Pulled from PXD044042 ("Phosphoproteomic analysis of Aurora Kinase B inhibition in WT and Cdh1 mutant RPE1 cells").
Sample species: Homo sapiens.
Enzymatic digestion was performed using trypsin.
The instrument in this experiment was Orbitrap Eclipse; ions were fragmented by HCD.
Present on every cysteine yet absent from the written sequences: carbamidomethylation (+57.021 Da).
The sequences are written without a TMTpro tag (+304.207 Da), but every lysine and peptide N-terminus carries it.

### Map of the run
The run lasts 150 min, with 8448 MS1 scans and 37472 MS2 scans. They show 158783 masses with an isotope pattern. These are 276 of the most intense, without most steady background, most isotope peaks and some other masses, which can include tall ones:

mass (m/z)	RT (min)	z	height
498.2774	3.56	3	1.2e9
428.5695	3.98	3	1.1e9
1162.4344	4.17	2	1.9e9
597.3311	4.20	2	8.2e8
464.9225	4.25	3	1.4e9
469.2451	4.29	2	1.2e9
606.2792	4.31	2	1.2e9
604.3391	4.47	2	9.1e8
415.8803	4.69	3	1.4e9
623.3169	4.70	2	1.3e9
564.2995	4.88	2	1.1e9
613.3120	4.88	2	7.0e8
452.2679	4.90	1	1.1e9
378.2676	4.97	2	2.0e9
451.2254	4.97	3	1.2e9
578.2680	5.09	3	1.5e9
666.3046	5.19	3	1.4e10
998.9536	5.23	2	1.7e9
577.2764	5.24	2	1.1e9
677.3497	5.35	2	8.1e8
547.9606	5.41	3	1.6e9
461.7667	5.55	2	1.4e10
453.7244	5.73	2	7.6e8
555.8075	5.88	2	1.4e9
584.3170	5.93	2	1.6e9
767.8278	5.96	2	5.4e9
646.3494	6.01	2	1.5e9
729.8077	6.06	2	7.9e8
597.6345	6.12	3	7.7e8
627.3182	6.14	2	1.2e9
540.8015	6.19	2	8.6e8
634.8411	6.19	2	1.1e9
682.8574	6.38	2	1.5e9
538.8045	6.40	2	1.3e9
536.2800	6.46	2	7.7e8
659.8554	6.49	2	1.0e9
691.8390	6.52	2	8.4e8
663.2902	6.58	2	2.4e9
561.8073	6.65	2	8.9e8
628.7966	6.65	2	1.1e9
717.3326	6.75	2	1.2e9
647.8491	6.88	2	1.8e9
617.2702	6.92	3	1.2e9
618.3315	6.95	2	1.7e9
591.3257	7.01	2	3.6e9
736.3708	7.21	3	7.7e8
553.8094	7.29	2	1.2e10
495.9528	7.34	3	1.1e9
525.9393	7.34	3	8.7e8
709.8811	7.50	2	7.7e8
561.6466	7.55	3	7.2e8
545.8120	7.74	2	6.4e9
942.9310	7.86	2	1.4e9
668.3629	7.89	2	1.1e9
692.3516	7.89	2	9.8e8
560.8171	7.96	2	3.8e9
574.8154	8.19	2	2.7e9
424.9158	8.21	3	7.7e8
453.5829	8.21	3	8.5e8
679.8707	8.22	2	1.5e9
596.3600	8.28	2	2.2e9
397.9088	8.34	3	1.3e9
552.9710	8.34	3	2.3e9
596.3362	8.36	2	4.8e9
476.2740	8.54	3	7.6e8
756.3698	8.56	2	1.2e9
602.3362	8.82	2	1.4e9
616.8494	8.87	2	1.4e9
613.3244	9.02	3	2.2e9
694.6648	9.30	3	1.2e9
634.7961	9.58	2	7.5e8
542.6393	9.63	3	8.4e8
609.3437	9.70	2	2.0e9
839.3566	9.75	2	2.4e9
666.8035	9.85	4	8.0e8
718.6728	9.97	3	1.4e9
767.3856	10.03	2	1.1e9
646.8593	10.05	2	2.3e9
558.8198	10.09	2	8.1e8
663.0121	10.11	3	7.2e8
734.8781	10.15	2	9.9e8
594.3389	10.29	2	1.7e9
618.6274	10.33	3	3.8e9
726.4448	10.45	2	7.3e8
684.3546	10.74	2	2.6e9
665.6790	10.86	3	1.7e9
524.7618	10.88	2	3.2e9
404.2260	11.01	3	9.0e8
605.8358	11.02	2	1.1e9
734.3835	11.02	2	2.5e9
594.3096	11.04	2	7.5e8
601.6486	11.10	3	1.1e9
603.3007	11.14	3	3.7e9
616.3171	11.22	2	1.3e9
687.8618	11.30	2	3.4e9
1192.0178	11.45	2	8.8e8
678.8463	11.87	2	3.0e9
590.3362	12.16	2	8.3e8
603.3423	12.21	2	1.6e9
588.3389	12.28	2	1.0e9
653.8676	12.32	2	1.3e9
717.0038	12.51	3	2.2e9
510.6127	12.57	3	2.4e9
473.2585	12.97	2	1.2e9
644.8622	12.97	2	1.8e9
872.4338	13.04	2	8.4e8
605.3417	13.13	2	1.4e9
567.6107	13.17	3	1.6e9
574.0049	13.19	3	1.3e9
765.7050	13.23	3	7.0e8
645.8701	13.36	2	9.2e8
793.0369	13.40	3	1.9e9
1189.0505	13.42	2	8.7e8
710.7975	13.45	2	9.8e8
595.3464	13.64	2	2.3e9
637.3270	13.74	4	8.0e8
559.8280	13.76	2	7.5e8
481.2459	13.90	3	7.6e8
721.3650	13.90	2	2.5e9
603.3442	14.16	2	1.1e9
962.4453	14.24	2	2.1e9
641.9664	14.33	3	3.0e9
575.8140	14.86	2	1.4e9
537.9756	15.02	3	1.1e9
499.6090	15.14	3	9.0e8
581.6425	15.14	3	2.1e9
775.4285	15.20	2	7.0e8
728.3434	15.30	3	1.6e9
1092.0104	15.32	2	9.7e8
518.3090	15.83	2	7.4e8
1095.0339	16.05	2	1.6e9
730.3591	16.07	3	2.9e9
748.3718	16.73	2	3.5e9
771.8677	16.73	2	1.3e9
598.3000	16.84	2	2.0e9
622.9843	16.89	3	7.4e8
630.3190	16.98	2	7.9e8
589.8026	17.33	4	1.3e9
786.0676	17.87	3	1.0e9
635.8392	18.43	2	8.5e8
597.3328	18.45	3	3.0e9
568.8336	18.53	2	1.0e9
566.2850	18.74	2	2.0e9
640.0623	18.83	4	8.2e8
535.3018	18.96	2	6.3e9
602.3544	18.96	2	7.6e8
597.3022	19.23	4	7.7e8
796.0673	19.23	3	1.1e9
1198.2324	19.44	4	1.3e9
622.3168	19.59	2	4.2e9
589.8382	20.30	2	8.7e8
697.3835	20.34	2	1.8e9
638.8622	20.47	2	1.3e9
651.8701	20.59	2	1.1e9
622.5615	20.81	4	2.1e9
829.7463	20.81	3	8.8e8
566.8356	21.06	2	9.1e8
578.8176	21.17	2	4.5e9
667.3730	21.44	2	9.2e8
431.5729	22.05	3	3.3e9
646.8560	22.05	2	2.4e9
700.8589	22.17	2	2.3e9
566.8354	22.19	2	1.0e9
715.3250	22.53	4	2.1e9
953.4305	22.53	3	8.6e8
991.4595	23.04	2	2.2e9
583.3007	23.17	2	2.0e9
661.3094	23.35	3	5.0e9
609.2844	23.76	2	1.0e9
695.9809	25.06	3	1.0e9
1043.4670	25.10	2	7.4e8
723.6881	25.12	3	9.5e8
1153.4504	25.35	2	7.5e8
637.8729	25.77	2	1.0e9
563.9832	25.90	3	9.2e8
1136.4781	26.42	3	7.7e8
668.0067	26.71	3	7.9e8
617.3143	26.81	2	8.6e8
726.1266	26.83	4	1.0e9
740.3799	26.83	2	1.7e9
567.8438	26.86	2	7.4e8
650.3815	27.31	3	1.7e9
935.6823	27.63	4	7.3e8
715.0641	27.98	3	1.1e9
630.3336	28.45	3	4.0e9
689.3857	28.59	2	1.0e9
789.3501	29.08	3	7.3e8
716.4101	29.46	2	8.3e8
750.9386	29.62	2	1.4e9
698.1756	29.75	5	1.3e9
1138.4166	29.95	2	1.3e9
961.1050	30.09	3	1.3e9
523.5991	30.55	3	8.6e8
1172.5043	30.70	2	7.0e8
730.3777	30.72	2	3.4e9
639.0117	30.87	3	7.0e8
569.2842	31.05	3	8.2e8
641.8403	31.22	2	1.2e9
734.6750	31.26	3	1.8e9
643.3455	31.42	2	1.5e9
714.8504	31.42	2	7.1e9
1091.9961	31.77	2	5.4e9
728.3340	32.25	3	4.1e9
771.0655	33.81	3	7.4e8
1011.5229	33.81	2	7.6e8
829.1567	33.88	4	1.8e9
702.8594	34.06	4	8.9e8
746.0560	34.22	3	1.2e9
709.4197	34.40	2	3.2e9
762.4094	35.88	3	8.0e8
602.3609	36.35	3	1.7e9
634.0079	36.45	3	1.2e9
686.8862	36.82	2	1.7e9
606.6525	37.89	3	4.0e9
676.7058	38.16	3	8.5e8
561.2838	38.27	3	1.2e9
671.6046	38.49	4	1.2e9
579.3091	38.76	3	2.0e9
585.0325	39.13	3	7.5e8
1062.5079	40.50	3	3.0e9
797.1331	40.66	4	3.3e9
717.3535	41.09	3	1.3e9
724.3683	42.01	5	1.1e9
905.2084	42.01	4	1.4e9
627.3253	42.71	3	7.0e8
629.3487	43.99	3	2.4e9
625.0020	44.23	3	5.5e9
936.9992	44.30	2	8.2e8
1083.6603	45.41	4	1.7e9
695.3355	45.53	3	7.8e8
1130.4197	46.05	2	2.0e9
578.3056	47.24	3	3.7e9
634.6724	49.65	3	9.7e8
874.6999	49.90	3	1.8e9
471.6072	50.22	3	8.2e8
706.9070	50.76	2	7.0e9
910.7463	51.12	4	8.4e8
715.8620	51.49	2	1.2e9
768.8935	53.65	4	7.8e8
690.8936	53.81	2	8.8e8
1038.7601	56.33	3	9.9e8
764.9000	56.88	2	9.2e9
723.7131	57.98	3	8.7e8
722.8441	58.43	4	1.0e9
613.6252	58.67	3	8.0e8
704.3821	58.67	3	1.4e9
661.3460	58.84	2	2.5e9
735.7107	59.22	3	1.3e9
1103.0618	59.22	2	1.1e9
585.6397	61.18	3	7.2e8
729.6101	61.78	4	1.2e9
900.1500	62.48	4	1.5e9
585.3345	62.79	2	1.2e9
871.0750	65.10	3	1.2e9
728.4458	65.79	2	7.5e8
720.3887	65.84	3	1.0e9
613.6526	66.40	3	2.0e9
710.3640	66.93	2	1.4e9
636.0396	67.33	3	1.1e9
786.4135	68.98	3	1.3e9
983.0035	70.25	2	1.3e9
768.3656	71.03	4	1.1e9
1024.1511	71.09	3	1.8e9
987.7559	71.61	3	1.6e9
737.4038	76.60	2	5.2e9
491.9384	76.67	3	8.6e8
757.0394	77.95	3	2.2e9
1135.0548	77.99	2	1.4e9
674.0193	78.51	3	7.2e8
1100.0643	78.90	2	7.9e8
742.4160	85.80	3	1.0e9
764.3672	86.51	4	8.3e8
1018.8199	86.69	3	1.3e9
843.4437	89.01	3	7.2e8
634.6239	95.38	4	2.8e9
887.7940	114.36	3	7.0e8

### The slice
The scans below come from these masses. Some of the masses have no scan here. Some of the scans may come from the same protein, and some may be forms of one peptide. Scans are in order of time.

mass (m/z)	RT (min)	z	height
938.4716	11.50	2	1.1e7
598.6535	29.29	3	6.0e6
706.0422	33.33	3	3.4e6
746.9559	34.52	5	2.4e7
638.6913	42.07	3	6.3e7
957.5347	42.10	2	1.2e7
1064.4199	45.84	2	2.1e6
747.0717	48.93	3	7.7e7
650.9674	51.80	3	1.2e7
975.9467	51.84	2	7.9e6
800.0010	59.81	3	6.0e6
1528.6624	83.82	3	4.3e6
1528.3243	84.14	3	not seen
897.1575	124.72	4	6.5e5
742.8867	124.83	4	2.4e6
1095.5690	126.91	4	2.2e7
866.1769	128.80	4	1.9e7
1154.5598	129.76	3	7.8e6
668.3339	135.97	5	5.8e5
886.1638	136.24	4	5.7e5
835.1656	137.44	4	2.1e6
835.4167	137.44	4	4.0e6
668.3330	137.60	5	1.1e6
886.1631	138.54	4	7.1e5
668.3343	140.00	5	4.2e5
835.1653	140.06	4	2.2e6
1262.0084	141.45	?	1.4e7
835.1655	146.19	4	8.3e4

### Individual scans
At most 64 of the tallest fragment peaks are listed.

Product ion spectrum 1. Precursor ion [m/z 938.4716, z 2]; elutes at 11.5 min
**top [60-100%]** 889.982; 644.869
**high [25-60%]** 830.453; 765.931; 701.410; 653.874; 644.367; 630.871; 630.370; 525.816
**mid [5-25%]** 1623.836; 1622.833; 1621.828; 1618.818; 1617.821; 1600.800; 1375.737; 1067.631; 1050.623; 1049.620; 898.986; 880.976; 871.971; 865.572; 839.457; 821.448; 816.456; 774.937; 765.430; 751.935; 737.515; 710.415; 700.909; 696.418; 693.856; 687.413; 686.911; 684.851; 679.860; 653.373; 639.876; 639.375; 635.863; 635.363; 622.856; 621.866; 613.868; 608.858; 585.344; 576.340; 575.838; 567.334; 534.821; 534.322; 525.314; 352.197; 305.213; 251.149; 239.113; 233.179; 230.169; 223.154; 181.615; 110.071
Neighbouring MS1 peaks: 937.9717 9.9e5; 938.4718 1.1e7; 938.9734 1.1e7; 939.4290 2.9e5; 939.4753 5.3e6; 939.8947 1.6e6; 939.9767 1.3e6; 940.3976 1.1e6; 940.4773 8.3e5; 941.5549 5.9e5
Best hit: KQSDT[+79.9663]HLEET [80%]; or KQS[+79.9663]DTHLEET [10%]
The peaks do not settle the modification site.
Identified fragments, taking the likeliest candidate:
ion	m/z
b(6)-H3PO4^2	644.37
b(4)-NH3	1050.62
b(1)	737.52
b(7)-H3PO4^2	700.91
b(4)-H2O	1049.62
b(5)-H3PO4^2 isotope	576.34
b(8)-H3PO4^2	765.43
imm H	110.07
cleaved tag	305.21
b(5)-H3PO4^2	575.84
b(6)-NH3^2	684.85
b(2)	865.57
b(4)	1067.63

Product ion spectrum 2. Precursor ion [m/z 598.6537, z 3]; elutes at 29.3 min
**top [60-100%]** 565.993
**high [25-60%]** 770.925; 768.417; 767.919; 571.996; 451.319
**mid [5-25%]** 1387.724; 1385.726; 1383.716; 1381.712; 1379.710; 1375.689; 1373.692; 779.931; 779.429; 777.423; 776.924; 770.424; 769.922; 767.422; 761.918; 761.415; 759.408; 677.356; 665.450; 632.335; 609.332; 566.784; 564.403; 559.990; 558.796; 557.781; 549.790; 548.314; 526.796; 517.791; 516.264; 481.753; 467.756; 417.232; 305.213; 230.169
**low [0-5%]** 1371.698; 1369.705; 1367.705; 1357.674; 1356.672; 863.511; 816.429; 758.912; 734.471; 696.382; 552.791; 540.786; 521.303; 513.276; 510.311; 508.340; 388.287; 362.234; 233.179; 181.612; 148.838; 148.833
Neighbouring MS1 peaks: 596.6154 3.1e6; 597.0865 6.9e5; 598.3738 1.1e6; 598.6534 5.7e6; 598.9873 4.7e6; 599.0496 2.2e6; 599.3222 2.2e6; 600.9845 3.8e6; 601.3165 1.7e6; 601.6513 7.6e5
Best hit: GWERES[+79.9663]TIK [99%]
Identified fragments:
ion	m/z
precursor-H3PO4^3	565.99
y(1)	451.32
b(6)-H3PO4^2	516.26
b(7)-H3PO4^2	566.78
y(2)	564.40
cleaved tag	305.21
y(3)	665.45
b(4)^2	417.23
b(3)	677.36
b(2)	548.31
b(5)^2	481.75
y(6)-H3PO4^2	510.31
y(4)-H3PO4	734.47
b(4)-NH3	816.43
b(1)	362.23
y(5)-H3PO4	863.51

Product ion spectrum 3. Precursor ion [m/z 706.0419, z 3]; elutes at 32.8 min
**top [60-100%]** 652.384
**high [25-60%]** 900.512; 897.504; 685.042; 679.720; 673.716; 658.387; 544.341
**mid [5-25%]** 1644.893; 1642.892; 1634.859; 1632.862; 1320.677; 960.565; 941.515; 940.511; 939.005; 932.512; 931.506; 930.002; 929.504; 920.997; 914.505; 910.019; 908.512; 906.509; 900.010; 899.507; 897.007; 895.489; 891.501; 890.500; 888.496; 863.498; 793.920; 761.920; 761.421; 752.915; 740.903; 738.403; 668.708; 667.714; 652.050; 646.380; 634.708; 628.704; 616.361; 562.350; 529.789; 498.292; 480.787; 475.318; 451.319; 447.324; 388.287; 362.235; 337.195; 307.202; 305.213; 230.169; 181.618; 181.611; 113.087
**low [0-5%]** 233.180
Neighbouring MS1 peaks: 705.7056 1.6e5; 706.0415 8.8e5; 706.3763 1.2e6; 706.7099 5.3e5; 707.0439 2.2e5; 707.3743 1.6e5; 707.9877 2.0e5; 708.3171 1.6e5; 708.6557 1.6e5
Best hit: GIS[+79.9663]PM[+15.9949]NRPPLSDK [90%]
Identified fragments:
ion	m/z
b(3)-H3PO4	544.34
y(1)	451.32
y(6)	960.57
b(1)	362.24
cleaved tag	305.21
y(6)^2	480.79
b(2)	475.32
a(2)	447.32
b(7)-H3PO4^2	529.79

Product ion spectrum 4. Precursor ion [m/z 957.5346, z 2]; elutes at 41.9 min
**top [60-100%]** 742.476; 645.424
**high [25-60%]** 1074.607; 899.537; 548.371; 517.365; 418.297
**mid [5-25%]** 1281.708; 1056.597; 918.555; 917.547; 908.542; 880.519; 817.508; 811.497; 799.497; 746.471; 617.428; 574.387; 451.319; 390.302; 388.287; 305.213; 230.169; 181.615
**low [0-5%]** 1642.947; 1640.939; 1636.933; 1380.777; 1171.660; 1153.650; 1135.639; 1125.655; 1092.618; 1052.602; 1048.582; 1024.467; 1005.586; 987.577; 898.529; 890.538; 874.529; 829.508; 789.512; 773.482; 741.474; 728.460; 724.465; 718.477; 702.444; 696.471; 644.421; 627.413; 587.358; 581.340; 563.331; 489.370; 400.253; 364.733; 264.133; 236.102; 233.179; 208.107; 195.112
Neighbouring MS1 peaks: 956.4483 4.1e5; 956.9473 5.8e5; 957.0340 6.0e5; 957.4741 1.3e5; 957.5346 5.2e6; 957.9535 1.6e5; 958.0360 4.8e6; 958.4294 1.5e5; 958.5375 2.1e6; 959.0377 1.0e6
Best hit: LVGATATSS[+79.9663]PPPK [90%]; or LVGATATS[+79.9663]SPPPK [10%]
The peaks do not settle the modification site.
Identified fragments, taking the likeliest candidate:
ion	m/z
y(4)	742.48
b(4)	645.42
b(1)	418.30
y(2)	548.37
b(9)-H3PO4	1074.61
b(2)	517.37
b(7)	918.56
b(6)	817.51
b(5)	746.47
a(1)	390.30
y(1)	451.32
b(3)	574.39
cleaved tag	305.21
b(6)-H2O	799.50
y(5)-H3PO4	811.50
precursor-H3PO4^2	908.54
a(4)	617.43
y(4)-H2O	724.47
b(5)-H2O	728.46
a(2)	489.37
b(8)-H2O	987.58
b(8)	1005.59
y(6)-H3PO4	898.53
a(6)	789.51
b(4)-H2O	627.41
a(5)	718.48
b(10)-H3PO4	1171.66
int(PP)	195.11

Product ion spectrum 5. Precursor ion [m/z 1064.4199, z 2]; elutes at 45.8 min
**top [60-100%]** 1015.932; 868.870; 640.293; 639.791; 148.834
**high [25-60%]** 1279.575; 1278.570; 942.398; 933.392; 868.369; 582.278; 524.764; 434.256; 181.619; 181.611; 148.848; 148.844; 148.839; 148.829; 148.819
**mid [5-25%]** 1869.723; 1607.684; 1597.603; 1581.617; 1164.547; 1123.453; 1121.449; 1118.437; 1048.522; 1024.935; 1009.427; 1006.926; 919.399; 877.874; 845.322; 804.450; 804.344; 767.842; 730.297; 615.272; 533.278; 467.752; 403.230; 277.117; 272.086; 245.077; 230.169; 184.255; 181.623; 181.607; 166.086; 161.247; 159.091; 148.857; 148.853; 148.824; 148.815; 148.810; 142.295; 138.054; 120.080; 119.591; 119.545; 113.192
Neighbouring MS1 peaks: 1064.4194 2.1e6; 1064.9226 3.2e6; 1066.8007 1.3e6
Best hit: EVRDEDDDWSS[+79.9663]DEF [50%]; or EVRDEDDDWS[+79.9663]SDEF [45%]
The peaks do not settle the modification site.
Identified fragments, taking the likeliest candidate:
ion	m/z
b(8)^2 isotope	640.29
b(12)-H3PO4^2 isotope	868.87
b(8)^2	639.79
b(7)^2	582.28
b(12)-H3PO4^2	868.37
b(1)	434.26
b(8)	1278.57
b(6)	1048.52
y(2)-H2O	277.12
imm W	159.09
b(4)	804.45
imm F	120.08
y(1)	166.09

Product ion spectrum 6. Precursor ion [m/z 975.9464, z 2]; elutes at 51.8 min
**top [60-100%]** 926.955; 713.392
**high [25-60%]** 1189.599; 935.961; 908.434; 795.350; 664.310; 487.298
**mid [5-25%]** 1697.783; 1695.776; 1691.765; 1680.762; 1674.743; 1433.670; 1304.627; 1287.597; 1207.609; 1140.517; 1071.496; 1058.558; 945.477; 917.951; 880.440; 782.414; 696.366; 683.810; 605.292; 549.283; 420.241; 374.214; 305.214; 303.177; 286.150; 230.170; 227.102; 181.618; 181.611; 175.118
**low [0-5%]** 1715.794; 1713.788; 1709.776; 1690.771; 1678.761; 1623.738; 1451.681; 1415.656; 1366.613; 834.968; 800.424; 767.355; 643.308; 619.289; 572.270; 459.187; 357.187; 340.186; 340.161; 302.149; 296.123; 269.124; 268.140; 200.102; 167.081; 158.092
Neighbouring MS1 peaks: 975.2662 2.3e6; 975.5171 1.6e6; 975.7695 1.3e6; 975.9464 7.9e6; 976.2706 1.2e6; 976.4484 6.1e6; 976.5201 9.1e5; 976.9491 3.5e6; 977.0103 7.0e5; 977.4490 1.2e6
Best hit: DEDMLYS[+79.9663]PELAQR [99%]
Identified fragments:
ion	m/z
precursor-H3PO4^2	926.96
y(6)	713.39
y(10)-H3PO4	1189.60
b(3)	664.31
b(5)	908.43
y(4)	487.30
b(4)	795.35
b(7)-H3PO4	1140.52
y(12)-H3PO4	1433.67
y(1)	175.12
b(1)	420.24
y(8)-H3PO4	945.48
y(3)	374.21
y(7)-H3PO4	782.41
y(11)-H3PO4	1304.63
b(6)	1071.50
y(9)-H3PO4	1058.56
cleaved tag	305.21
y(2)	303.18
int(PE)	227.10
y(6)-NH3	696.37
a(5)	880.44
y(2)-NH3	286.15
b(2)	549.28
y(3)-NH3	357.19
int(PEL)	340.19
b(9)-H3PO4	1366.61
a(4)	767.36
int(AQ)	200.10
y(1)-NH3	158.09

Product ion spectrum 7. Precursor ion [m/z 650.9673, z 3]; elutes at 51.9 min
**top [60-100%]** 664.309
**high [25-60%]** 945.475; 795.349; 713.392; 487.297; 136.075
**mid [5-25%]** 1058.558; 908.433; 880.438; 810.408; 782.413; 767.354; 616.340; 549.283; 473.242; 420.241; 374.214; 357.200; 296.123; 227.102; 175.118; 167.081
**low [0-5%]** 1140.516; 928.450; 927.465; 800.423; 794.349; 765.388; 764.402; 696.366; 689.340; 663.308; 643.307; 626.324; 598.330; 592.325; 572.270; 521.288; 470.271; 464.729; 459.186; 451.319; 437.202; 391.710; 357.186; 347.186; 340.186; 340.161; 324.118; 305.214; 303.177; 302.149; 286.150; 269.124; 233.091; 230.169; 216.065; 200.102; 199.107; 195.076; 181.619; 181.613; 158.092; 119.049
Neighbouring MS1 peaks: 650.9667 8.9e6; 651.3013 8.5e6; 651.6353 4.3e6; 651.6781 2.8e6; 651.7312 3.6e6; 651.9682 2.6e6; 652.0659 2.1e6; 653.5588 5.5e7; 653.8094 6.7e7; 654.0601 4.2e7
The same neutral mass as scan 6, in a different charge state and at about the same time. The peaks in common include scan 6's b(3), b(4), b(5), y(1), y(2), y(3), y(4) and y(6).
Best hit: DEDMLYS[+79.9663]PELAQR [99%]
Identified fragments:
ion	m/z
b(3)	664.31
b(4)	795.35
y(8)-H3PO4	945.48
y(6)	713.39
imm Y	136.08
y(4)	487.30
b(5)	908.43
y(7)-H3PO4	782.41
y(5)	616.34
y(3)	374.21
a(4)	767.35
y(1)	175.12
y(9)-H3PO4	1058.56
b(1)	420.24
b(2)	549.28
y(6)^2	357.20
a(5)	880.44
y(8)-H3PO4^2	473.24
int(PE)	227.10
y(5)-H2O	598.33
y(7)-H3PO4^2	391.71
y(2)-NH3	286.15
y(2)	303.18
int(PE-CO)	199.11
b(7)-H3PO4	1140.52
int(PEL)	340.19
int(AQ)	200.10
a(2)	521.29
cleaved tag	305.21
y(3)-NH3	357.19
y(4)-NH3	470.27
y(1)-NH3	158.09
y(6)-NH3	696.37

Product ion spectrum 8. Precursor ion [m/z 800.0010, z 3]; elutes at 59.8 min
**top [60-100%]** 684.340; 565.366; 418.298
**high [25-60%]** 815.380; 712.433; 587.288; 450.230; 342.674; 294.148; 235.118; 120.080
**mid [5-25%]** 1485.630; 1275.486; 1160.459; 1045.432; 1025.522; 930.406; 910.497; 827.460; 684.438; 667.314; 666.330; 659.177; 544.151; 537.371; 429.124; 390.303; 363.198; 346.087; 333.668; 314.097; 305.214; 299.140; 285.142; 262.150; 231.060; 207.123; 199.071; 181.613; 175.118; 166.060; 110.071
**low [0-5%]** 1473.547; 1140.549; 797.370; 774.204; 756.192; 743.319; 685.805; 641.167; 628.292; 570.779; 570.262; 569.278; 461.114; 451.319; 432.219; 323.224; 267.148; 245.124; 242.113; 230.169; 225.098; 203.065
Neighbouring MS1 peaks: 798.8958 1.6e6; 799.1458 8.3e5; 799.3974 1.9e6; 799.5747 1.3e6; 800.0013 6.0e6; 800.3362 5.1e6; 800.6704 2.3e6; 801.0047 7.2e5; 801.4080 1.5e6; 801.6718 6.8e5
Best hit: IFFDT[+79.9663]DDDDDMPHSTSR [99%]
Identified fragments:
ion	m/z
y(6)	684.34
b(2)	565.37
b(1)	418.30
y(4)	450.23
imm F	120.08
b(3)	712.43
y(5)^2	294.15
y(5)	587.29
y(7)	815.38
y(6)^2	342.67
int(PH)	235.12
b(4)	827.46
a(1)	390.30
y(8)	930.41
cleaved tag	305.21
y(3)	363.20
imm H	110.07
b(10)-H3PO4	1485.63
y(10)	1160.46
y(1)	175.12
int(PH-CO)	207.12
y(9)	1045.43
y(5)-H2O^2	285.14
a(3)	684.44
y(6)-NH3	667.31
y(6)-H2O^2	333.67
y(6)-H2O	666.33
y(11)	1275.49
int(DDD)	346.09
y(2)	262.15
b(6)-H3PO4	1025.52
int(DD)	231.06
a(2)	537.37
b(5)-H3PO4	910.50
int(HS)	225.10
y(13)-H3PO4	1473.55
y(2)-NH3	245.12
y(4)-H2O	432.22
b(7)-H3PO4	1140.55
int(DDDD)	461.11
y(5)-H2O	569.28
y(5)-NH3	570.26
y(7)-H2O	797.37
int(DD-CO)	203.07

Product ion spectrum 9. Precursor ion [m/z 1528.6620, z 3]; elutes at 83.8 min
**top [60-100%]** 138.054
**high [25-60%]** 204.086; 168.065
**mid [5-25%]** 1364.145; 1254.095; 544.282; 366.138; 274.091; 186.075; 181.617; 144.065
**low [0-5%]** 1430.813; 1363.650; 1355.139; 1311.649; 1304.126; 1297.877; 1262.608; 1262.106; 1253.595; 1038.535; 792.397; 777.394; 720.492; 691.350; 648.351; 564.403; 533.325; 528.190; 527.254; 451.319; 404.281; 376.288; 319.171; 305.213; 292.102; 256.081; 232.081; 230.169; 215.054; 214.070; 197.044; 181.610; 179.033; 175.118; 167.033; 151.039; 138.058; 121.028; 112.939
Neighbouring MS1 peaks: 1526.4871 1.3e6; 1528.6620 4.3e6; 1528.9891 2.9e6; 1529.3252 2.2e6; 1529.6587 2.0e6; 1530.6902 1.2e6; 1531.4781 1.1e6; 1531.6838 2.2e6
Best hit: VEDEGNYTCLFVTFPQGSR, glycosylated (about 2061 Da of glycan, composition uncertain) [90%]
Identified fragments:
ion	m/z
HexNAc fragment	138.05
HexNAc	204.09
HexNAc-2H2O	168.07
HexNAc-H2O	186.08
HexHexNAc	366.14
y(5)	544.28
Y1^2 isotope	1364.15
HexNAc fragment	144.07
y(7)	792.40
Y0^2 isotope	1262.61
y(6)	691.35
b(3)	648.35
b(1)	404.28
cleaved tag	305.21
b(4)	777.39
Y1^2	1363.65
y(9)	1038.54
b(2)	533.33
Y0^2	1262.11
a(1)	376.29
y(11)	1311.65
y(5)-NH3	527.25
Hex2HexNAc	528.19
y(1)	175.12
y(3)	319.17

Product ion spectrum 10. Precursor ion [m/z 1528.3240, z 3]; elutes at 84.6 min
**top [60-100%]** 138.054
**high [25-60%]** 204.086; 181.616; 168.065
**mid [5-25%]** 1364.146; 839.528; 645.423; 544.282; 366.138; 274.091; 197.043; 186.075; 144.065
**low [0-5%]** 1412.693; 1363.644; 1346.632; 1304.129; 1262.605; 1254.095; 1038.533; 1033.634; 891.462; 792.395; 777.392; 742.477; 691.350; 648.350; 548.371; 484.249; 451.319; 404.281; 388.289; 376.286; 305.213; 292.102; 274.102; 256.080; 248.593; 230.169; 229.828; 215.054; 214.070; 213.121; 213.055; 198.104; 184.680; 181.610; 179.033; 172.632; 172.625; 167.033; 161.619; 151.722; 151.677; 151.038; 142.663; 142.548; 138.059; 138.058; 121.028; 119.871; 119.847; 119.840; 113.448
Best hit: not identified

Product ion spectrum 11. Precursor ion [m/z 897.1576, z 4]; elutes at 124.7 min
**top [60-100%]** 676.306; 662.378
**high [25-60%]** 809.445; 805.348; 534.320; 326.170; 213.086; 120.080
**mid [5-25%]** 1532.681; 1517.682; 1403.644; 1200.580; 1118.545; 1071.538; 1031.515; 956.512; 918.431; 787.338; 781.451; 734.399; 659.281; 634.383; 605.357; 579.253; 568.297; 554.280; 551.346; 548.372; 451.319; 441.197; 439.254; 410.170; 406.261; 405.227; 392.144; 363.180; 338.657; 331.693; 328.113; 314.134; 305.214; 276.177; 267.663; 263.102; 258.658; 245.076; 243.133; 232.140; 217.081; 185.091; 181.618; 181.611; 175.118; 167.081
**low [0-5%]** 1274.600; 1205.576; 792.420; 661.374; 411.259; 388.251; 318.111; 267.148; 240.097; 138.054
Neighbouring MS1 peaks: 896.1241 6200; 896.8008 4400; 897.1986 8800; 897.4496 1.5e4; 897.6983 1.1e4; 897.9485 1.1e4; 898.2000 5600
Best hit: TQQFFDEMADPDLLEES[+79.9663]SSLLEPSEMGR [90%]; or TQQFFDEMADPDLLEESS[+79.9663]SLLEPSEMGR [10%]
The peaks do not settle the modification site.
Identified fragments, taking the likeliest candidate:
ion	m/z
y(6)	676.31
b(3)	662.38
imm F	120.08
b(4)	809.45
int(DP)	213.09
y(7)	805.35
int(PDL)	326.17
b(2)	534.32
y(8)	918.43
int(DE)	245.08
b(7)	1200.58
b(5)	956.51
y(3)	363.18
b(1)	406.26
b(6)	1071.54
int(DPD)	328.11
int(PS)	185.09
y(9)	1031.52
y(13)-H3PO4	1403.64
int(FD)	263.10
int(FDE)	392.14
int(DPDL)	441.20
y(5)	579.25
a(3)	634.38
int(FFD)	410.17
y(7)-H2O	787.34
cleaved tag	305.21
y(10)	1118.55
y(1)	175.12
y(2)	232.14
a(4)	781.45
y(14)-H3PO4	1532.68
int(PDLL)	439.25
int(SE)	217.08
y(6)^2	338.66
b(10)	1517.68
int(PS-H2O)	167.08
int(LE)	243.13
y(6)-NH3	659.28
int(PDLLE)	568.30
int(EPS)	314.13
int(MAD)	318.11
y(12)-H3PO4	1274.60
b(4)-NH3	792.42
y(11)	1205.58

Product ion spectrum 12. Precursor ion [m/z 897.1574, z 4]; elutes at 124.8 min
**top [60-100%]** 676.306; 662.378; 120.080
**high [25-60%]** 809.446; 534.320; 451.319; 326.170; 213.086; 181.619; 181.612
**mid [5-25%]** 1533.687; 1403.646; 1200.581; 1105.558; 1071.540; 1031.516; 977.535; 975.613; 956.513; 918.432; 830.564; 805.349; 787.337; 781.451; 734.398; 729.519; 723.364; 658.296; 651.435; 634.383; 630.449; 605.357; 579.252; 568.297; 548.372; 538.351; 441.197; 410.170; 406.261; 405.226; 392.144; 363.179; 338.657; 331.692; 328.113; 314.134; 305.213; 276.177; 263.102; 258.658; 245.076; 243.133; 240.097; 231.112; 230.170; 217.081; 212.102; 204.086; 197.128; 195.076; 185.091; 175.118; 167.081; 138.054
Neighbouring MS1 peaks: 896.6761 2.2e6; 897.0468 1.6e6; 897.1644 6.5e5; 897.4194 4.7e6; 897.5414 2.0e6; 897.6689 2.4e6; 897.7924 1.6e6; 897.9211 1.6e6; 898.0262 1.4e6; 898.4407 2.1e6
Best hit: TQQFFDEMADPDLLEES[+79.9663]SSLLEPSEMGR [35%]; or TQQFFDEMADPDLLEESS[+79.9663]SLLEPSEMGR [35%]; or TQQFFDEMADPDLLEESSS[+79.9663]LLEPSEMGR [30%]
The peaks do not settle the modification site.
Identified fragments, taking the likeliest candidate:
ion	m/z
y(6)	676.31
b(3)	662.38
imm F	120.08
b(4)	809.45
int(DP)	213.09
b(2)	534.32
int(PDL)	326.17
b(1)	406.26
y(7)	805.35
y(8)	918.43
int(DE)	245.08
b(7)	1200.58
int(DPD)	328.11
y(3)	363.18
int(PS)	185.09
b(5)	956.51
b(6)	1071.54
cleaved tag	305.21
y(1)	175.12
a(3)	634.38
int(LE)	243.13
y(13)-H3PO4	1403.65
int(PS-H2O)	167.08
int(DPDL)	441.20
y(5)	579.25
int(FD)	263.10
int(SE)	217.08
a(4)	781.45
y(6)^2	338.66
int(FFD)	410.17
y(9)	1031.52
int(FDE)	392.14
y(7)-H2O	787.34
y(6)-H2O	658.30
int(PDLLE)	568.30
int(EPS)	314.13

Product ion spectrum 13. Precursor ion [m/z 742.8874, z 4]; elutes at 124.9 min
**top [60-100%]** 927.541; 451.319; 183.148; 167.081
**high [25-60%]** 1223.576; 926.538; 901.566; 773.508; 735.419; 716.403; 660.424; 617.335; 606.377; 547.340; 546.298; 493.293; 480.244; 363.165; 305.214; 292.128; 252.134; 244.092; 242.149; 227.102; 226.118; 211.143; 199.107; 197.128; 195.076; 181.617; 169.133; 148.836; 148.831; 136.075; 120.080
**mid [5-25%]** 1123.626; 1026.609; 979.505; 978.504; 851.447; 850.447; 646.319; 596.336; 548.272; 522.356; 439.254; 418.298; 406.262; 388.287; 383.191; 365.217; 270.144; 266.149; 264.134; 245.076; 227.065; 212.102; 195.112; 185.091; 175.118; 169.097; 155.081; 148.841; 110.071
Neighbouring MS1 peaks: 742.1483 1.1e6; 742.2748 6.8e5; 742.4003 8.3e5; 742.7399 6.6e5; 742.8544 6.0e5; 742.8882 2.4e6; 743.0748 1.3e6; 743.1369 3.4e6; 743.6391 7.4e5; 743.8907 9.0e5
Best hit: TSIEDQDELS[+79.9663]SLLQVPLVAGTVNR [50%]; or TSIEDQDELSS[+79.9663]LLQVPLVAGTVNR [40%]
The peaks do not settle the modification site.
Identified fragments, taking the likeliest candidate:
ion	m/z
y(9)	926.54
b(3)	606.38
y(6)	617.34
b(4)	735.42
y(7)	716.40
cleaved tag	305.21
b(2)	493.29
y(5)	546.30
y(1)	175.12
b(1)	406.26
b(5)	850.45
b(6) isotope	979.51
b(6)	978.50

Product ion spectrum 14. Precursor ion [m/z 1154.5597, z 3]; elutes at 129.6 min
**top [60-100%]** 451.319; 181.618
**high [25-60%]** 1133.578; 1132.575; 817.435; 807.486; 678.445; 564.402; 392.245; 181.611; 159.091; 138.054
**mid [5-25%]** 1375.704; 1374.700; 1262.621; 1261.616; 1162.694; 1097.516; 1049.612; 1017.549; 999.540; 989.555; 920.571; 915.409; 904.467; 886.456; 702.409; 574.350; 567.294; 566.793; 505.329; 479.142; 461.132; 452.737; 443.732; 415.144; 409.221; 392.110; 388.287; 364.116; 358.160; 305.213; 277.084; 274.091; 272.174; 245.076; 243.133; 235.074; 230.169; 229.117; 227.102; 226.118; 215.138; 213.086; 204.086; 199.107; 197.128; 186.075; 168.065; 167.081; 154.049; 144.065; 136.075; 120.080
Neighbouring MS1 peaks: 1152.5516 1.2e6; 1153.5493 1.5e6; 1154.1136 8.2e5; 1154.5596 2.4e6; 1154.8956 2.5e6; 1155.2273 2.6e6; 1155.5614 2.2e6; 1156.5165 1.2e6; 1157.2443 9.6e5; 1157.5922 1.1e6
Best hit: SIS[+79.9663]QDSLDELSM[+15.9949]EDYWIELENIK [98%]
Identified fragments:
ion	m/z
y(1)	451.32
y(2)	564.40
b(1)	392.25
y(3)	678.45
b(5)-H3PO4	817.44
b(8)-H3PO4 isotope	1133.58
y(4)	807.49
b(8)-H3PO4	1132.58
imm W	159.09
int(SM[+15.9949])	235.07
cleaved tag	305.21
b(9)-H3PO4 isotope	1262.62
int(SM[+15.9949]ED)	479.14
b(9)-H3PO4	1261.62
b(7)-H3PO4	1017.55
b(4)-H3PO4	702.41
b(2)	505.33
y(6)	1049.61
int(DE)	245.08
b(10)-H3PO4 isotope	1375.70
imm Y	136.08
int(EL)	243.13
int(M[+15.9949]ED)	392.11
b(6)-H3PO4	904.47
int(SM[+15.9949]E)	364.12
b(10)-H3PO4	1374.70
int(M[+15.9949]E)	277.08
b(3)-H3PO4	574.35
y(5)	920.57
b(5)	915.41
int(EL-CO)	215.14
y(7)	1162.69
b(7)-H2O	1097.52
int(LD)	229.12
int(LDE)	358.16

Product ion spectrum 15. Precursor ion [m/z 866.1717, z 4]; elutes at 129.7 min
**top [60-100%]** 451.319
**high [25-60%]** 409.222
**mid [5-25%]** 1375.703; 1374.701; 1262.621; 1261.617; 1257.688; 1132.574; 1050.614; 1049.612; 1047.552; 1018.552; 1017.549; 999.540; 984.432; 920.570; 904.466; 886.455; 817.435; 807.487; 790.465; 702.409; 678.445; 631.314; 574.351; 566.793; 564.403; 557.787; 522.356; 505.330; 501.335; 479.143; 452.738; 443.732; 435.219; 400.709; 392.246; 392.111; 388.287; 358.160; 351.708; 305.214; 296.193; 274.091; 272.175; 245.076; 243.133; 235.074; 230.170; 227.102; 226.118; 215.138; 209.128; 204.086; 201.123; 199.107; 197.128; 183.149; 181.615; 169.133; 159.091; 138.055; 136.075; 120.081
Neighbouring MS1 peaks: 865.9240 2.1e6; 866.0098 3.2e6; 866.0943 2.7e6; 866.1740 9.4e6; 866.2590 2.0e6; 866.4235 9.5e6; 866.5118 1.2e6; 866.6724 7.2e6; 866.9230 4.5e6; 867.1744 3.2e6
The same neutral mass as scan 14, at another charge and at about the same time. Recurring here: that scan's b(1), b(2), y(1), y(2), y(3), y(4), y(5) and y(6).
Best hit: SIS[+79.9663]QDSLDELSM[+15.9949]EDYWIELENIK [98%]
Identified fragments:
ion	m/z
y(1)	451.32
imm W	159.09
y(3)	678.45
y(2)	564.40
b(5)-H3PO4	817.44
int(DE)	245.08
b(1)	392.25
int(SM[+15.9949]ED)	479.14
int(EL-CO)	215.14
b(2)	505.33
b(4)-H3PO4	702.41
cleaved tag	305.21
b(6)-H3PO4	904.47
int(EL)	243.13
y(4)	807.49
b(9)-H3PO4 isotope	1262.62
b(9)-H3PO4	1261.62
int(SM[+15.9949])	235.07
imm Y	136.08
b(3)-H3PO4	574.35
int(M[+15.9949]ED)	392.11
b(8)-H3PO4	1132.57
b(6)-H2O	984.43
b(7)-H3PO4 isotope	1018.55
y(6) isotope	1050.61
y(6)	1049.61
y(5)	920.57
b(7)-H3PO4	1017.55
b(10)-H3PO4 isotope	1375.70
int(SL)	201.12
y(4)-NH3	790.47
int(LDE)	358.16
b(10)-H3PO4	1374.70

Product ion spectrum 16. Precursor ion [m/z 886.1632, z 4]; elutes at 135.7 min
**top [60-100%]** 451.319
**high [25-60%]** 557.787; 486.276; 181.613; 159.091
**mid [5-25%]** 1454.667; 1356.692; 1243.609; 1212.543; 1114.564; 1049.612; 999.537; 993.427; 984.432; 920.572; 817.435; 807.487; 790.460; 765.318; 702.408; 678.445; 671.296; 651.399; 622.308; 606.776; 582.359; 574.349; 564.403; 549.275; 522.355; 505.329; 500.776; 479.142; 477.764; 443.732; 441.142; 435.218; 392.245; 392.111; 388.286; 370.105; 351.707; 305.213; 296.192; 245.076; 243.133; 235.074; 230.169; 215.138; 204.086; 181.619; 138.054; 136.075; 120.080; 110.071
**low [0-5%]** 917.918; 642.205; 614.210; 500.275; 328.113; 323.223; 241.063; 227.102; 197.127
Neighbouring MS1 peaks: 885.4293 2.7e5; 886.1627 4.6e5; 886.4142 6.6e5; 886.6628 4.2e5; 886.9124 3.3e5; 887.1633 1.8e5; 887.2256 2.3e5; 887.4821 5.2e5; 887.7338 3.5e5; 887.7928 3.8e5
Relative to scan 15, this peptide measures about 79.97 Da heavier. Recurring here: scan 15's b(1), b(2), y(1), y(2), y(3), y(4), y(5) and y(6).
Best hit: SIS[+79.9663]QDS[+79.9663]LDELSM[+15.9949]EDYWIELENIK [99%]
Identified fragments:
ion	m/z
y(1)	451.32
imm W	159.09
y(3)	678.45
y(2)	564.40
b(4)-H3PO4	702.41
b(1)	392.25
int(SM[+15.9949]ED)	479.14
y(4)	807.49
imm Y	136.08
b(2)	505.33
int(M[+15.9949]ED)	392.11
cleaved tag	305.21
b(5)-H3PO4	817.44
b(6)-H3PO4	984.43
y(6)	1049.61
y(5)	920.57
b(8)-H3PO4	1212.54
b(10)-H3PO4	1454.67
y(4)-NH3	790.46
b(3)-H3PO4	574.35

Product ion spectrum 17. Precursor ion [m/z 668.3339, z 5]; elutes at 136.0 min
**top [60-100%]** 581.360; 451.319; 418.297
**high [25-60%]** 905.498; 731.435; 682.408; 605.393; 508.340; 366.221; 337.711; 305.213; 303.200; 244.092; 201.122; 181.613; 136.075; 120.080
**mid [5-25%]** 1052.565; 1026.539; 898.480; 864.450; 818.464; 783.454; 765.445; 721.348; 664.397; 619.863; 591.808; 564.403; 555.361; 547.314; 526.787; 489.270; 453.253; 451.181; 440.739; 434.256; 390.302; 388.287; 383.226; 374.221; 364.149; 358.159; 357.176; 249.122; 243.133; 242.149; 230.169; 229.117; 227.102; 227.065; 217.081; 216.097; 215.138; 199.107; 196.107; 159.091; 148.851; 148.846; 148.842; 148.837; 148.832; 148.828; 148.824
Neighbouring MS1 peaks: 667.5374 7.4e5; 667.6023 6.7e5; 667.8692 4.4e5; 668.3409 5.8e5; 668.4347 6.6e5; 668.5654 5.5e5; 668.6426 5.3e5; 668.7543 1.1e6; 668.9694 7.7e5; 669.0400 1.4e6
Best hit: LYTTDQSTFDILQDLEFSSGS[+79.9663]PGK [99%]
Identified fragments:
ion	m/z
y(1)	451.32
b(1)	418.30
b(2)	581.36
y(2)	508.34
imm F	120.08
b(3)	682.41
y(5)-H3PO4	731.44
y(4)-H3PO4^2	337.71
y(3)^2	303.20
y(3)	605.39
y(5)-H3PO4^2	366.22
cleaved tag	305.21
int(DQ)	244.09
int(DI-CO)	201.12
y(7)-H3PO4	905.50
imm Y	136.08
b(4)	783.45
b(5)	898.48
b(3)-H2O	664.40
int(LQD)	357.18
b(6)	1026.54
int(DI)	229.12
int(TF)	249.12
y(6)-H3PO4	818.46
int(TFD)	364.15
int(LE)	243.13
y(7)-H3PO4^2	453.25
a(1)	390.30
int(DLE)	358.16
int(LQ)	242.15
y(8)-H3PO4^2	526.79
int(LE-CO)	215.14
int(QS)	216.10
int(STFD)	451.18
int(TD)	217.08
y(8)-H3PO4	1052.57
int(FDIL)	489.27
b(4)-H2O	765.45

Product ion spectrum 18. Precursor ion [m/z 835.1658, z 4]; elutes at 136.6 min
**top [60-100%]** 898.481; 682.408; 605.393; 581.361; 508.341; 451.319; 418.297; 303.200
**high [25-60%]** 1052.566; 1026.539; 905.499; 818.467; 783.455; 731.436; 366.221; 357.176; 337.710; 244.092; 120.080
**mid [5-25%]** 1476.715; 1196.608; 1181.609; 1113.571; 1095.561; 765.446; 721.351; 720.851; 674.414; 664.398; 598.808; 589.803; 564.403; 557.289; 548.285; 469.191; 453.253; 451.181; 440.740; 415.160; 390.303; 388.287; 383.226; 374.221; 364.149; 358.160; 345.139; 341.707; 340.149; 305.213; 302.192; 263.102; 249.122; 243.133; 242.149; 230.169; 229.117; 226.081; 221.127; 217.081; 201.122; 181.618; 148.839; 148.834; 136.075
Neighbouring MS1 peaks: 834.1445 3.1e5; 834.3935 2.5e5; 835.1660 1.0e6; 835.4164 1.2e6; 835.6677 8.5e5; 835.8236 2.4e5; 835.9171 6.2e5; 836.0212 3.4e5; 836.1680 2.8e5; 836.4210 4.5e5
Same neutral mass as scan 17, in a different charge state. Shared peaks include scan 17's b(3), b(4), b(5), b(6), y(1), y(2), y(3) and y(3)^2.
Best hit: LYTTDQSTFDILQDLEFSSGS[+79.9663]PGK [99%]
Identified fragments:
ion	m/z
y(3)	605.39
b(5)	898.48
y(2)	508.34
b(2)	581.36
b(1)	418.30
y(1)	451.32
b(3)	682.41
y(3)^2	303.20
y(5)-H3PO4	731.44
imm F	120.08
b(6)	1026.54
y(5)-H3PO4^2	366.22
y(4)-H3PO4^2	337.71
b(4)	783.46
y(7)-H3PO4	905.50
int(LQD)	357.18
int(DQ)	244.09
y(6)-H3PO4	818.47
y(8)-H3PO4	1052.57
int(DI-CO)	201.12
int(TFD)	364.15
int(DI)	229.12
b(10)	1476.72
int(DLE)	358.16
cleaved tag	305.21
b(3)-H2O	664.40
imm Y	136.08
y(4)-H3PO4	674.41
b(7)	1113.57
int(LE)	243.13
y(9)-H3PO4	1181.61
b(4)-H2O	765.45
int(DLE-H2O)	340.15
int(LQ)	242.15
b(8)-H2O	1196.61
int(TD)	217.08
a(1)	390.30
b(7)-H2O	1095.56
int(FD)	263.10
y(7)-H3PO4^2	453.25
int(STFD)	451.18
int(TDQ)	345.14
int(TF)	249.12
int(TF-CO)	221.13

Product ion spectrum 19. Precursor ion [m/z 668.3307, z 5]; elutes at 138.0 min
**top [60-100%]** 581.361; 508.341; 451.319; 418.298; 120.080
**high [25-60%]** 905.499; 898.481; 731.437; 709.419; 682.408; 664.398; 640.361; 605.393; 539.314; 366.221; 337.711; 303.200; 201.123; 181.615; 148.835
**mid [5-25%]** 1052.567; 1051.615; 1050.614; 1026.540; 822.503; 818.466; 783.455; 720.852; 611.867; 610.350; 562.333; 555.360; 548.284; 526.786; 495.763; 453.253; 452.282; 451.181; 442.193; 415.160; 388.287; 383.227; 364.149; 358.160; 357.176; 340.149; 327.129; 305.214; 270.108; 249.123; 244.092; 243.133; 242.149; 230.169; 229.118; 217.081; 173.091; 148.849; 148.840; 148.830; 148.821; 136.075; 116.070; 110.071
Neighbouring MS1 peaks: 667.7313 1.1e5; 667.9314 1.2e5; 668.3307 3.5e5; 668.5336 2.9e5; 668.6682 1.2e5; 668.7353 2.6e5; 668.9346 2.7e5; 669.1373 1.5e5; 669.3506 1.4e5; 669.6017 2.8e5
Same precursor as scan 17, but 2 min later. Recurring here: scan 17's b(3), b(4), b(5), b(6), y(1), y(2), y(3) and y(3)^2.
Best hit: LYTTDQSTFDILQDLEFSSGS[+79.9663]PGK [99%]
Identified fragments:
ion	m/z
y(1)	451.32
y(2)	508.34
b(1)	418.30
b(2)	581.36
imm F	120.08
y(5)-H3PO4^2	366.22
y(7)-H3PO4	905.50
y(4)-H3PO4^2	337.71
y(3)	605.39
b(3)	682.41
b(5)	898.48
y(5)-H3PO4	731.44
y(3)^2	303.20
int(DI-CO)	201.12
b(3)-H2O	664.40
int(DQ)	244.09
y(6)-H3PO4	818.47
imm Y	136.08
cleaved tag	305.21
b(4)	783.46
int(DI)	229.12
int(LQD)	357.18
b(6)	1026.54
y(7)-H3PO4^2	453.25
int(LQ)	242.15
int(LE)	243.13
int(STFD)	451.18
y(8)-H3PO4^2	526.79
int(DLE)	358.16
int(TFD)	364.15
int(TD)	217.08
y(8)-H3PO4	1052.57
int(TF)	249.12
int(DLE-H2O)	340.15

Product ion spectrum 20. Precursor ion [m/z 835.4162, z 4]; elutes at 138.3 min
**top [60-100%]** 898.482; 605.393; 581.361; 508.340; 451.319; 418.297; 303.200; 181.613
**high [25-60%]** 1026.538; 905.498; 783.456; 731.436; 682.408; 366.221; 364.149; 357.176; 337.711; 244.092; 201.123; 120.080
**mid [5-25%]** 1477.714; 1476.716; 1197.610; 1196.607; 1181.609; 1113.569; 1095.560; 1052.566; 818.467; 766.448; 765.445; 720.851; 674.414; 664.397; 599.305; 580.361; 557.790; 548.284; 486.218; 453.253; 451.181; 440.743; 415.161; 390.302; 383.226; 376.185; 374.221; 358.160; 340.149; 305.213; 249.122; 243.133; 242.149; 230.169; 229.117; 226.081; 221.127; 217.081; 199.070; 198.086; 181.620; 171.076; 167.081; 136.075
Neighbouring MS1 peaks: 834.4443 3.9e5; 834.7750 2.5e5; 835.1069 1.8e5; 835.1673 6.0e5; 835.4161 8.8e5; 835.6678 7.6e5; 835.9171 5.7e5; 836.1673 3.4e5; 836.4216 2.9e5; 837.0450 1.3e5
Best hit: LYTTDQSTFDILQDLEFSSGS[+79.9663]PGK selected as M+1 [99%]
Identified fragments:
ion	m/z
y(3)	605.39
b(1)	418.30
y(2)	508.34
b(2)	581.36
y(3)^2	303.20
b(5)	898.48
y(1)	451.32
b(3)	682.41
int(LQD)	357.18
y(5)-H3PO4^2	366.22
y(5)-H3PO4	731.44
imm F	120.08
b(6)	1026.54
y(7)-H3PO4	905.50
y(4)-H3PO4^2	337.71
int(DQ)	244.09
b(4)	783.46
int(DI-CO)	201.12
int(TFD)	364.15
y(8)-H3PO4	1052.57
imm Y	136.08
y(6)-H3PO4	818.47
b(10) isotope	1477.71
cleaved tag	305.21
int(DI)	229.12
int(DLE-H2O)	340.15
y(4)-H3PO4	674.41
a(1)	390.30
b(7)	1113.57
b(3)-H2O	664.40
b(8)-H2O isotope	1197.61
int(DLE)	358.16
int(LQ)	242.15
y(7)-H3PO4^2	453.25
int(STFD)	451.18
b(7)-H2O	1095.56
b(8)-H2O	1196.61
b(10)	1476.72
int(LE)	243.13
int(TD)	217.08
int(TF-CO)	221.13
y(9)-H3PO4	1181.61
b(4)-H2O isotope	766.45
int(FDI)	376.19
int(QDLE)	486.22
int(TF)	249.12
b(4)-H2O	765.45
int(TD-H2O)	199.07

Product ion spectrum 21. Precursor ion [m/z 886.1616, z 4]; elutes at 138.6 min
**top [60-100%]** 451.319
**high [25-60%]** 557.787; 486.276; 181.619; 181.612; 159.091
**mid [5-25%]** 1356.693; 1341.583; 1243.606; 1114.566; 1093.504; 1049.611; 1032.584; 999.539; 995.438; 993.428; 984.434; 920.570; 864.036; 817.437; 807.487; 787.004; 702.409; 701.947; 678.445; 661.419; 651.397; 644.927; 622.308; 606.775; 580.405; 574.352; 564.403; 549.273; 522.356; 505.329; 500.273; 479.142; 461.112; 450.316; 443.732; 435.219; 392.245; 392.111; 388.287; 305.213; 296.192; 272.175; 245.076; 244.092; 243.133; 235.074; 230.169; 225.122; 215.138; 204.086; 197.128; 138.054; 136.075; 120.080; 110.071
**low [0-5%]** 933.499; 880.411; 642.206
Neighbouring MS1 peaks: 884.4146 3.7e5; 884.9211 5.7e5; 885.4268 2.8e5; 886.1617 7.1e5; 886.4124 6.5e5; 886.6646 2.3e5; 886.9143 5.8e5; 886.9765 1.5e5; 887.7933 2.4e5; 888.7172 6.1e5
The same precursor as scan 16, but 3 min later. Shared peaks include scan 16's b(1), b(2), y(1), y(2), y(3), y(4), y(5) and y(6).
Best hit: SIS[+79.9663]QDS[+79.9663]LDELSM[+15.9949]EDYWIELENIK [98%]
Identified fragments:
ion	m/z
y(1)	451.32
imm W	159.09
y(3)	678.45
y(2)	564.40
b(4)-H3PO4	702.41
b(2)	505.33
y(4)	807.49
b(6)-H3PO4	984.43
imm Y	136.08
int(SM[+15.9949]ED)	479.14
y(6)	1049.61
cleaved tag	305.21
int(M[+15.9949]ED)	392.11
b(1)	392.25
y(5)	920.57
b(9)-H3PO4	1341.58
b(5)-H3PO4	817.44
y(3)-NH3	661.42
y(6)-NH3	1032.58
b(3)-H3PO4	574.35

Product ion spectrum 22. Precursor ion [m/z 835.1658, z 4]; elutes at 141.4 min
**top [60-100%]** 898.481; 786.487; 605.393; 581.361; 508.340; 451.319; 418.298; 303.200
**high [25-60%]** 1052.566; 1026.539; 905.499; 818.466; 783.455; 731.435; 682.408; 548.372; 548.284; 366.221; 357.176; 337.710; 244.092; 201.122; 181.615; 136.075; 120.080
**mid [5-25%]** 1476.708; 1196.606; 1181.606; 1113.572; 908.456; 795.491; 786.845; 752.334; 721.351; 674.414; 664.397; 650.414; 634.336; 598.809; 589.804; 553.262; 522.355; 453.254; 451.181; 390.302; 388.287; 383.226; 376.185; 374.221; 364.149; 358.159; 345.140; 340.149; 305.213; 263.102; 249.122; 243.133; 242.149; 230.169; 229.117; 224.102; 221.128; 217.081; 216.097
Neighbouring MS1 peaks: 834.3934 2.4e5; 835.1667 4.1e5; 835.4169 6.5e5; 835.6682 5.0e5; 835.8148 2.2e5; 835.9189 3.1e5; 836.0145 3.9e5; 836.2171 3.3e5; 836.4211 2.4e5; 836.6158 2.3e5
The same precursor as scan 18, but 5 min later. The peaks in common include scan 18's b(5), b(6), b(7), b(10), y(1), y(2), y(3) and y(3)^2.
Best hit: LYTTDQSTFDILQDLEFSSGS[+79.9663]PGK [99%]
Identified fragments:
ion	m/z
y(3)	605.39
y(1)	451.32
b(2)	581.36
b(5)	898.48
y(2)	508.34
b(1)	418.30
y(3)^2	303.20
b(3)	682.41
imm F	120.08
int(LQD)	357.18
y(7)-H3PO4	905.50
y(5)-H3PO4	731.44
y(4)-H3PO4^2	337.71
y(5)-H3PO4^2	366.22
int(DQ)	244.09
b(4)	783.46
b(6)	1026.54
int(DI-CO)	201.12
y(8)-H3PO4	1052.57
y(6)-H3PO4	818.47
imm Y	136.08
int(TFD)	364.15
b(10)	1476.71
cleaved tag	305.21
int(TD)	217.08
int(DLE)	358.16
int(DI)	229.12
b(7)	1113.57
int(LQ)	242.15
y(7)-H3PO4^2	453.25
int(DLE-H2O)	340.15
int(STFD)	451.18
int(LE)	243.13
int(FD)	263.10
int(TF-CO)	221.13
b(3)-H2O	664.40
y(9)-H3PO4	1181.61
a(1)	390.30
b(8)-H2O	1196.61
int(TF)	249.12
y(4)-H3PO4	674.41
int(TDQ)	345.14
int(FDI)	376.19
int(QS)	216.10

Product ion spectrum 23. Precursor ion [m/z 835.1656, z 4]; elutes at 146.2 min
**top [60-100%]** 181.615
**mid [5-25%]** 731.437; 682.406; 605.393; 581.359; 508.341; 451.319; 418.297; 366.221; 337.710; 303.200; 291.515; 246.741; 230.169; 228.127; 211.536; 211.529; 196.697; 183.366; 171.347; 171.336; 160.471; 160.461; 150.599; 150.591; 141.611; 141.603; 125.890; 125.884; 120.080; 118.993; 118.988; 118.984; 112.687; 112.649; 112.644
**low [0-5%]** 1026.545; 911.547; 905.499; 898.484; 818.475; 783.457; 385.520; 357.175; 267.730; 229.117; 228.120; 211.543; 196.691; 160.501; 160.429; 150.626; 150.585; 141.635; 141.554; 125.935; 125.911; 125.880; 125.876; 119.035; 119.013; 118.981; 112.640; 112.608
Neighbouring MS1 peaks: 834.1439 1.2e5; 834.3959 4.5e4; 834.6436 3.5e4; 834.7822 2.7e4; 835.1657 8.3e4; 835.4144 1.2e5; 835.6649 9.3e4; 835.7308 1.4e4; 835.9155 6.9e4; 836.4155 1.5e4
Same neutral mass as scan 17, at another charge, but 10 min later. The peaks in common include that scan's b(3), b(4), b(5), b(6), y(1), y(2), y(3) and y(3)^2.
Best hit: LYTTDQSTFDILQDLEFSSGS[+79.9663]PGK [99%]
Identified fragments:
ion	m/z
y(1)	451.32
y(3)	605.39
y(2)	508.34
b(1)	418.30
y(4)-H3PO4^2	337.71
y(3)^2	303.20
b(2)	581.36
imm F	120.08
y(5)-H3PO4^2	366.22
b(3)	682.41
y(5)-H3PO4	731.44
b(5)	898.48
int(LQD)	357.18
y(7)-H3PO4	905.50
b(4)	783.46
y(6)-H3PO4	818.48
b(6)	1026.55

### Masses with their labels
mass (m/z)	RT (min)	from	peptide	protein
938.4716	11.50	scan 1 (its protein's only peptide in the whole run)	KQSDT[+79.9663]HLEET (site uncertain)	CD274 (rests on one peptide)
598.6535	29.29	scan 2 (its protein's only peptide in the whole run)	GWERES[+79.9663]TIK	STEAP3 (rests on one peptide)
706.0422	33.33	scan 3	GIS[+79.9663]PM[+15.9949]NRPPLSDK	FYTTD1
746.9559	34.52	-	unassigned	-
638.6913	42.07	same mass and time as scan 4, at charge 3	LVGATATSS[+79.9663]PPPK (site uncertain)	FYTTD1
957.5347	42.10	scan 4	LVGATATSS[+79.9663]PPPK (site uncertain)	FYTTD1
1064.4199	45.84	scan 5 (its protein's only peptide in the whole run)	EVRDEDDDWSS[+79.9663]DEF (site uncertain)	POLR2M (rests on one peptide)
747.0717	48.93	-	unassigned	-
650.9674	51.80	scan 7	DEDMLYS[+79.9663]PELAQR	WBP11
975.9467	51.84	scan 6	DEDMLYS[+79.9663]PELAQR	WBP11
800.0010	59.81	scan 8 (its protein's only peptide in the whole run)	IFFDT[+79.9663]DDDDDMPHSTSR	PJA1 (rests on one peptide)
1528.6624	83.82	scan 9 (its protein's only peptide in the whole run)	VEDEGNYTCLFVTFPQGSR plus an N-glycan near 2061 Da; its composition is open	PVR (rests on one peptide)
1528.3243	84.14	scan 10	unassigned	-
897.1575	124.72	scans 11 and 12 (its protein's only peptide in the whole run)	TQQFFDEMADPDLLEES[+79.9663]SSLLEPSEMGR (site uncertain)	ATP6V0A1 (rests on one peptide)
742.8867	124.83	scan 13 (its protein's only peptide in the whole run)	TSIEDQDELS[+79.9663]SLLQVPLVAGTVNR (site uncertain)	EIF6 (rests on one peptide)
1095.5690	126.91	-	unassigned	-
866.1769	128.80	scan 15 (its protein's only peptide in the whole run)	SIS[+79.9663]QDSLDELSM[+15.9949]EDYWIELENIK	ARHGAP18 (rests on one peptide)
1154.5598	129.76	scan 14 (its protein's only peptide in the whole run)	SIS[+79.9663]QDSLDELSM[+15.9949]EDYWIELENIK	ARHGAP18 (rests on one peptide)
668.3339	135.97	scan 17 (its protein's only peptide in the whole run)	LYTTDQSTFDILQDLEFSSGS[+79.9663]PGK	NR3C1 (rests on one peptide)
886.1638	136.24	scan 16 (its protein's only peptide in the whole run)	SIS[+79.9663]QDS[+79.9663]LDELSM[+15.9949]EDYWIELENIK	ARHGAP18 (rests on one peptide)
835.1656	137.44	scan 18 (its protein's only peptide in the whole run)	LYTTDQSTFDILQDLEFSSGS[+79.9663]PGK	NR3C1 (rests on one peptide)
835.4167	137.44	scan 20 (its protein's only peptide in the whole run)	LYTTDQSTFDILQDLEFSSGS[+79.9663]PGK selected as M+1	NR3C1 (rests on one peptide)
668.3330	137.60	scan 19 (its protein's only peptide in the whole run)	LYTTDQSTFDILQDLEFSSGS[+79.9663]PGK	NR3C1 (rests on one peptide)
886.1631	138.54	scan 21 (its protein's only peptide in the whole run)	SIS[+79.9663]QDS[+79.9663]LDELSM[+15.9949]EDYWIELENIK	ARHGAP18 (rests on one peptide)
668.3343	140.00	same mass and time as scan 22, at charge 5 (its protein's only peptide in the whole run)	LYTTDQSTFDILQDLEFSSGS[+79.9663]PGK	NR3C1 (rests on one peptide)
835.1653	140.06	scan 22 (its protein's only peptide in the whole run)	LYTTDQSTFDILQDLEFSSGS[+79.9663]PGK	NR3C1 (rests on one peptide)
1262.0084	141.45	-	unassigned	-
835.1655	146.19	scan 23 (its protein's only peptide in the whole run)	LYTTDQSTFDILQDLEFSSGS[+79.9663]PGK	NR3C1 (rests on one peptide)

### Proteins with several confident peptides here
- Scans 3 and 4: 2 peptides of UAP56-interacting factor (FYTTD1, Q96QD9). These scans cover residues 8-20 and 116-128 of its 318 residues.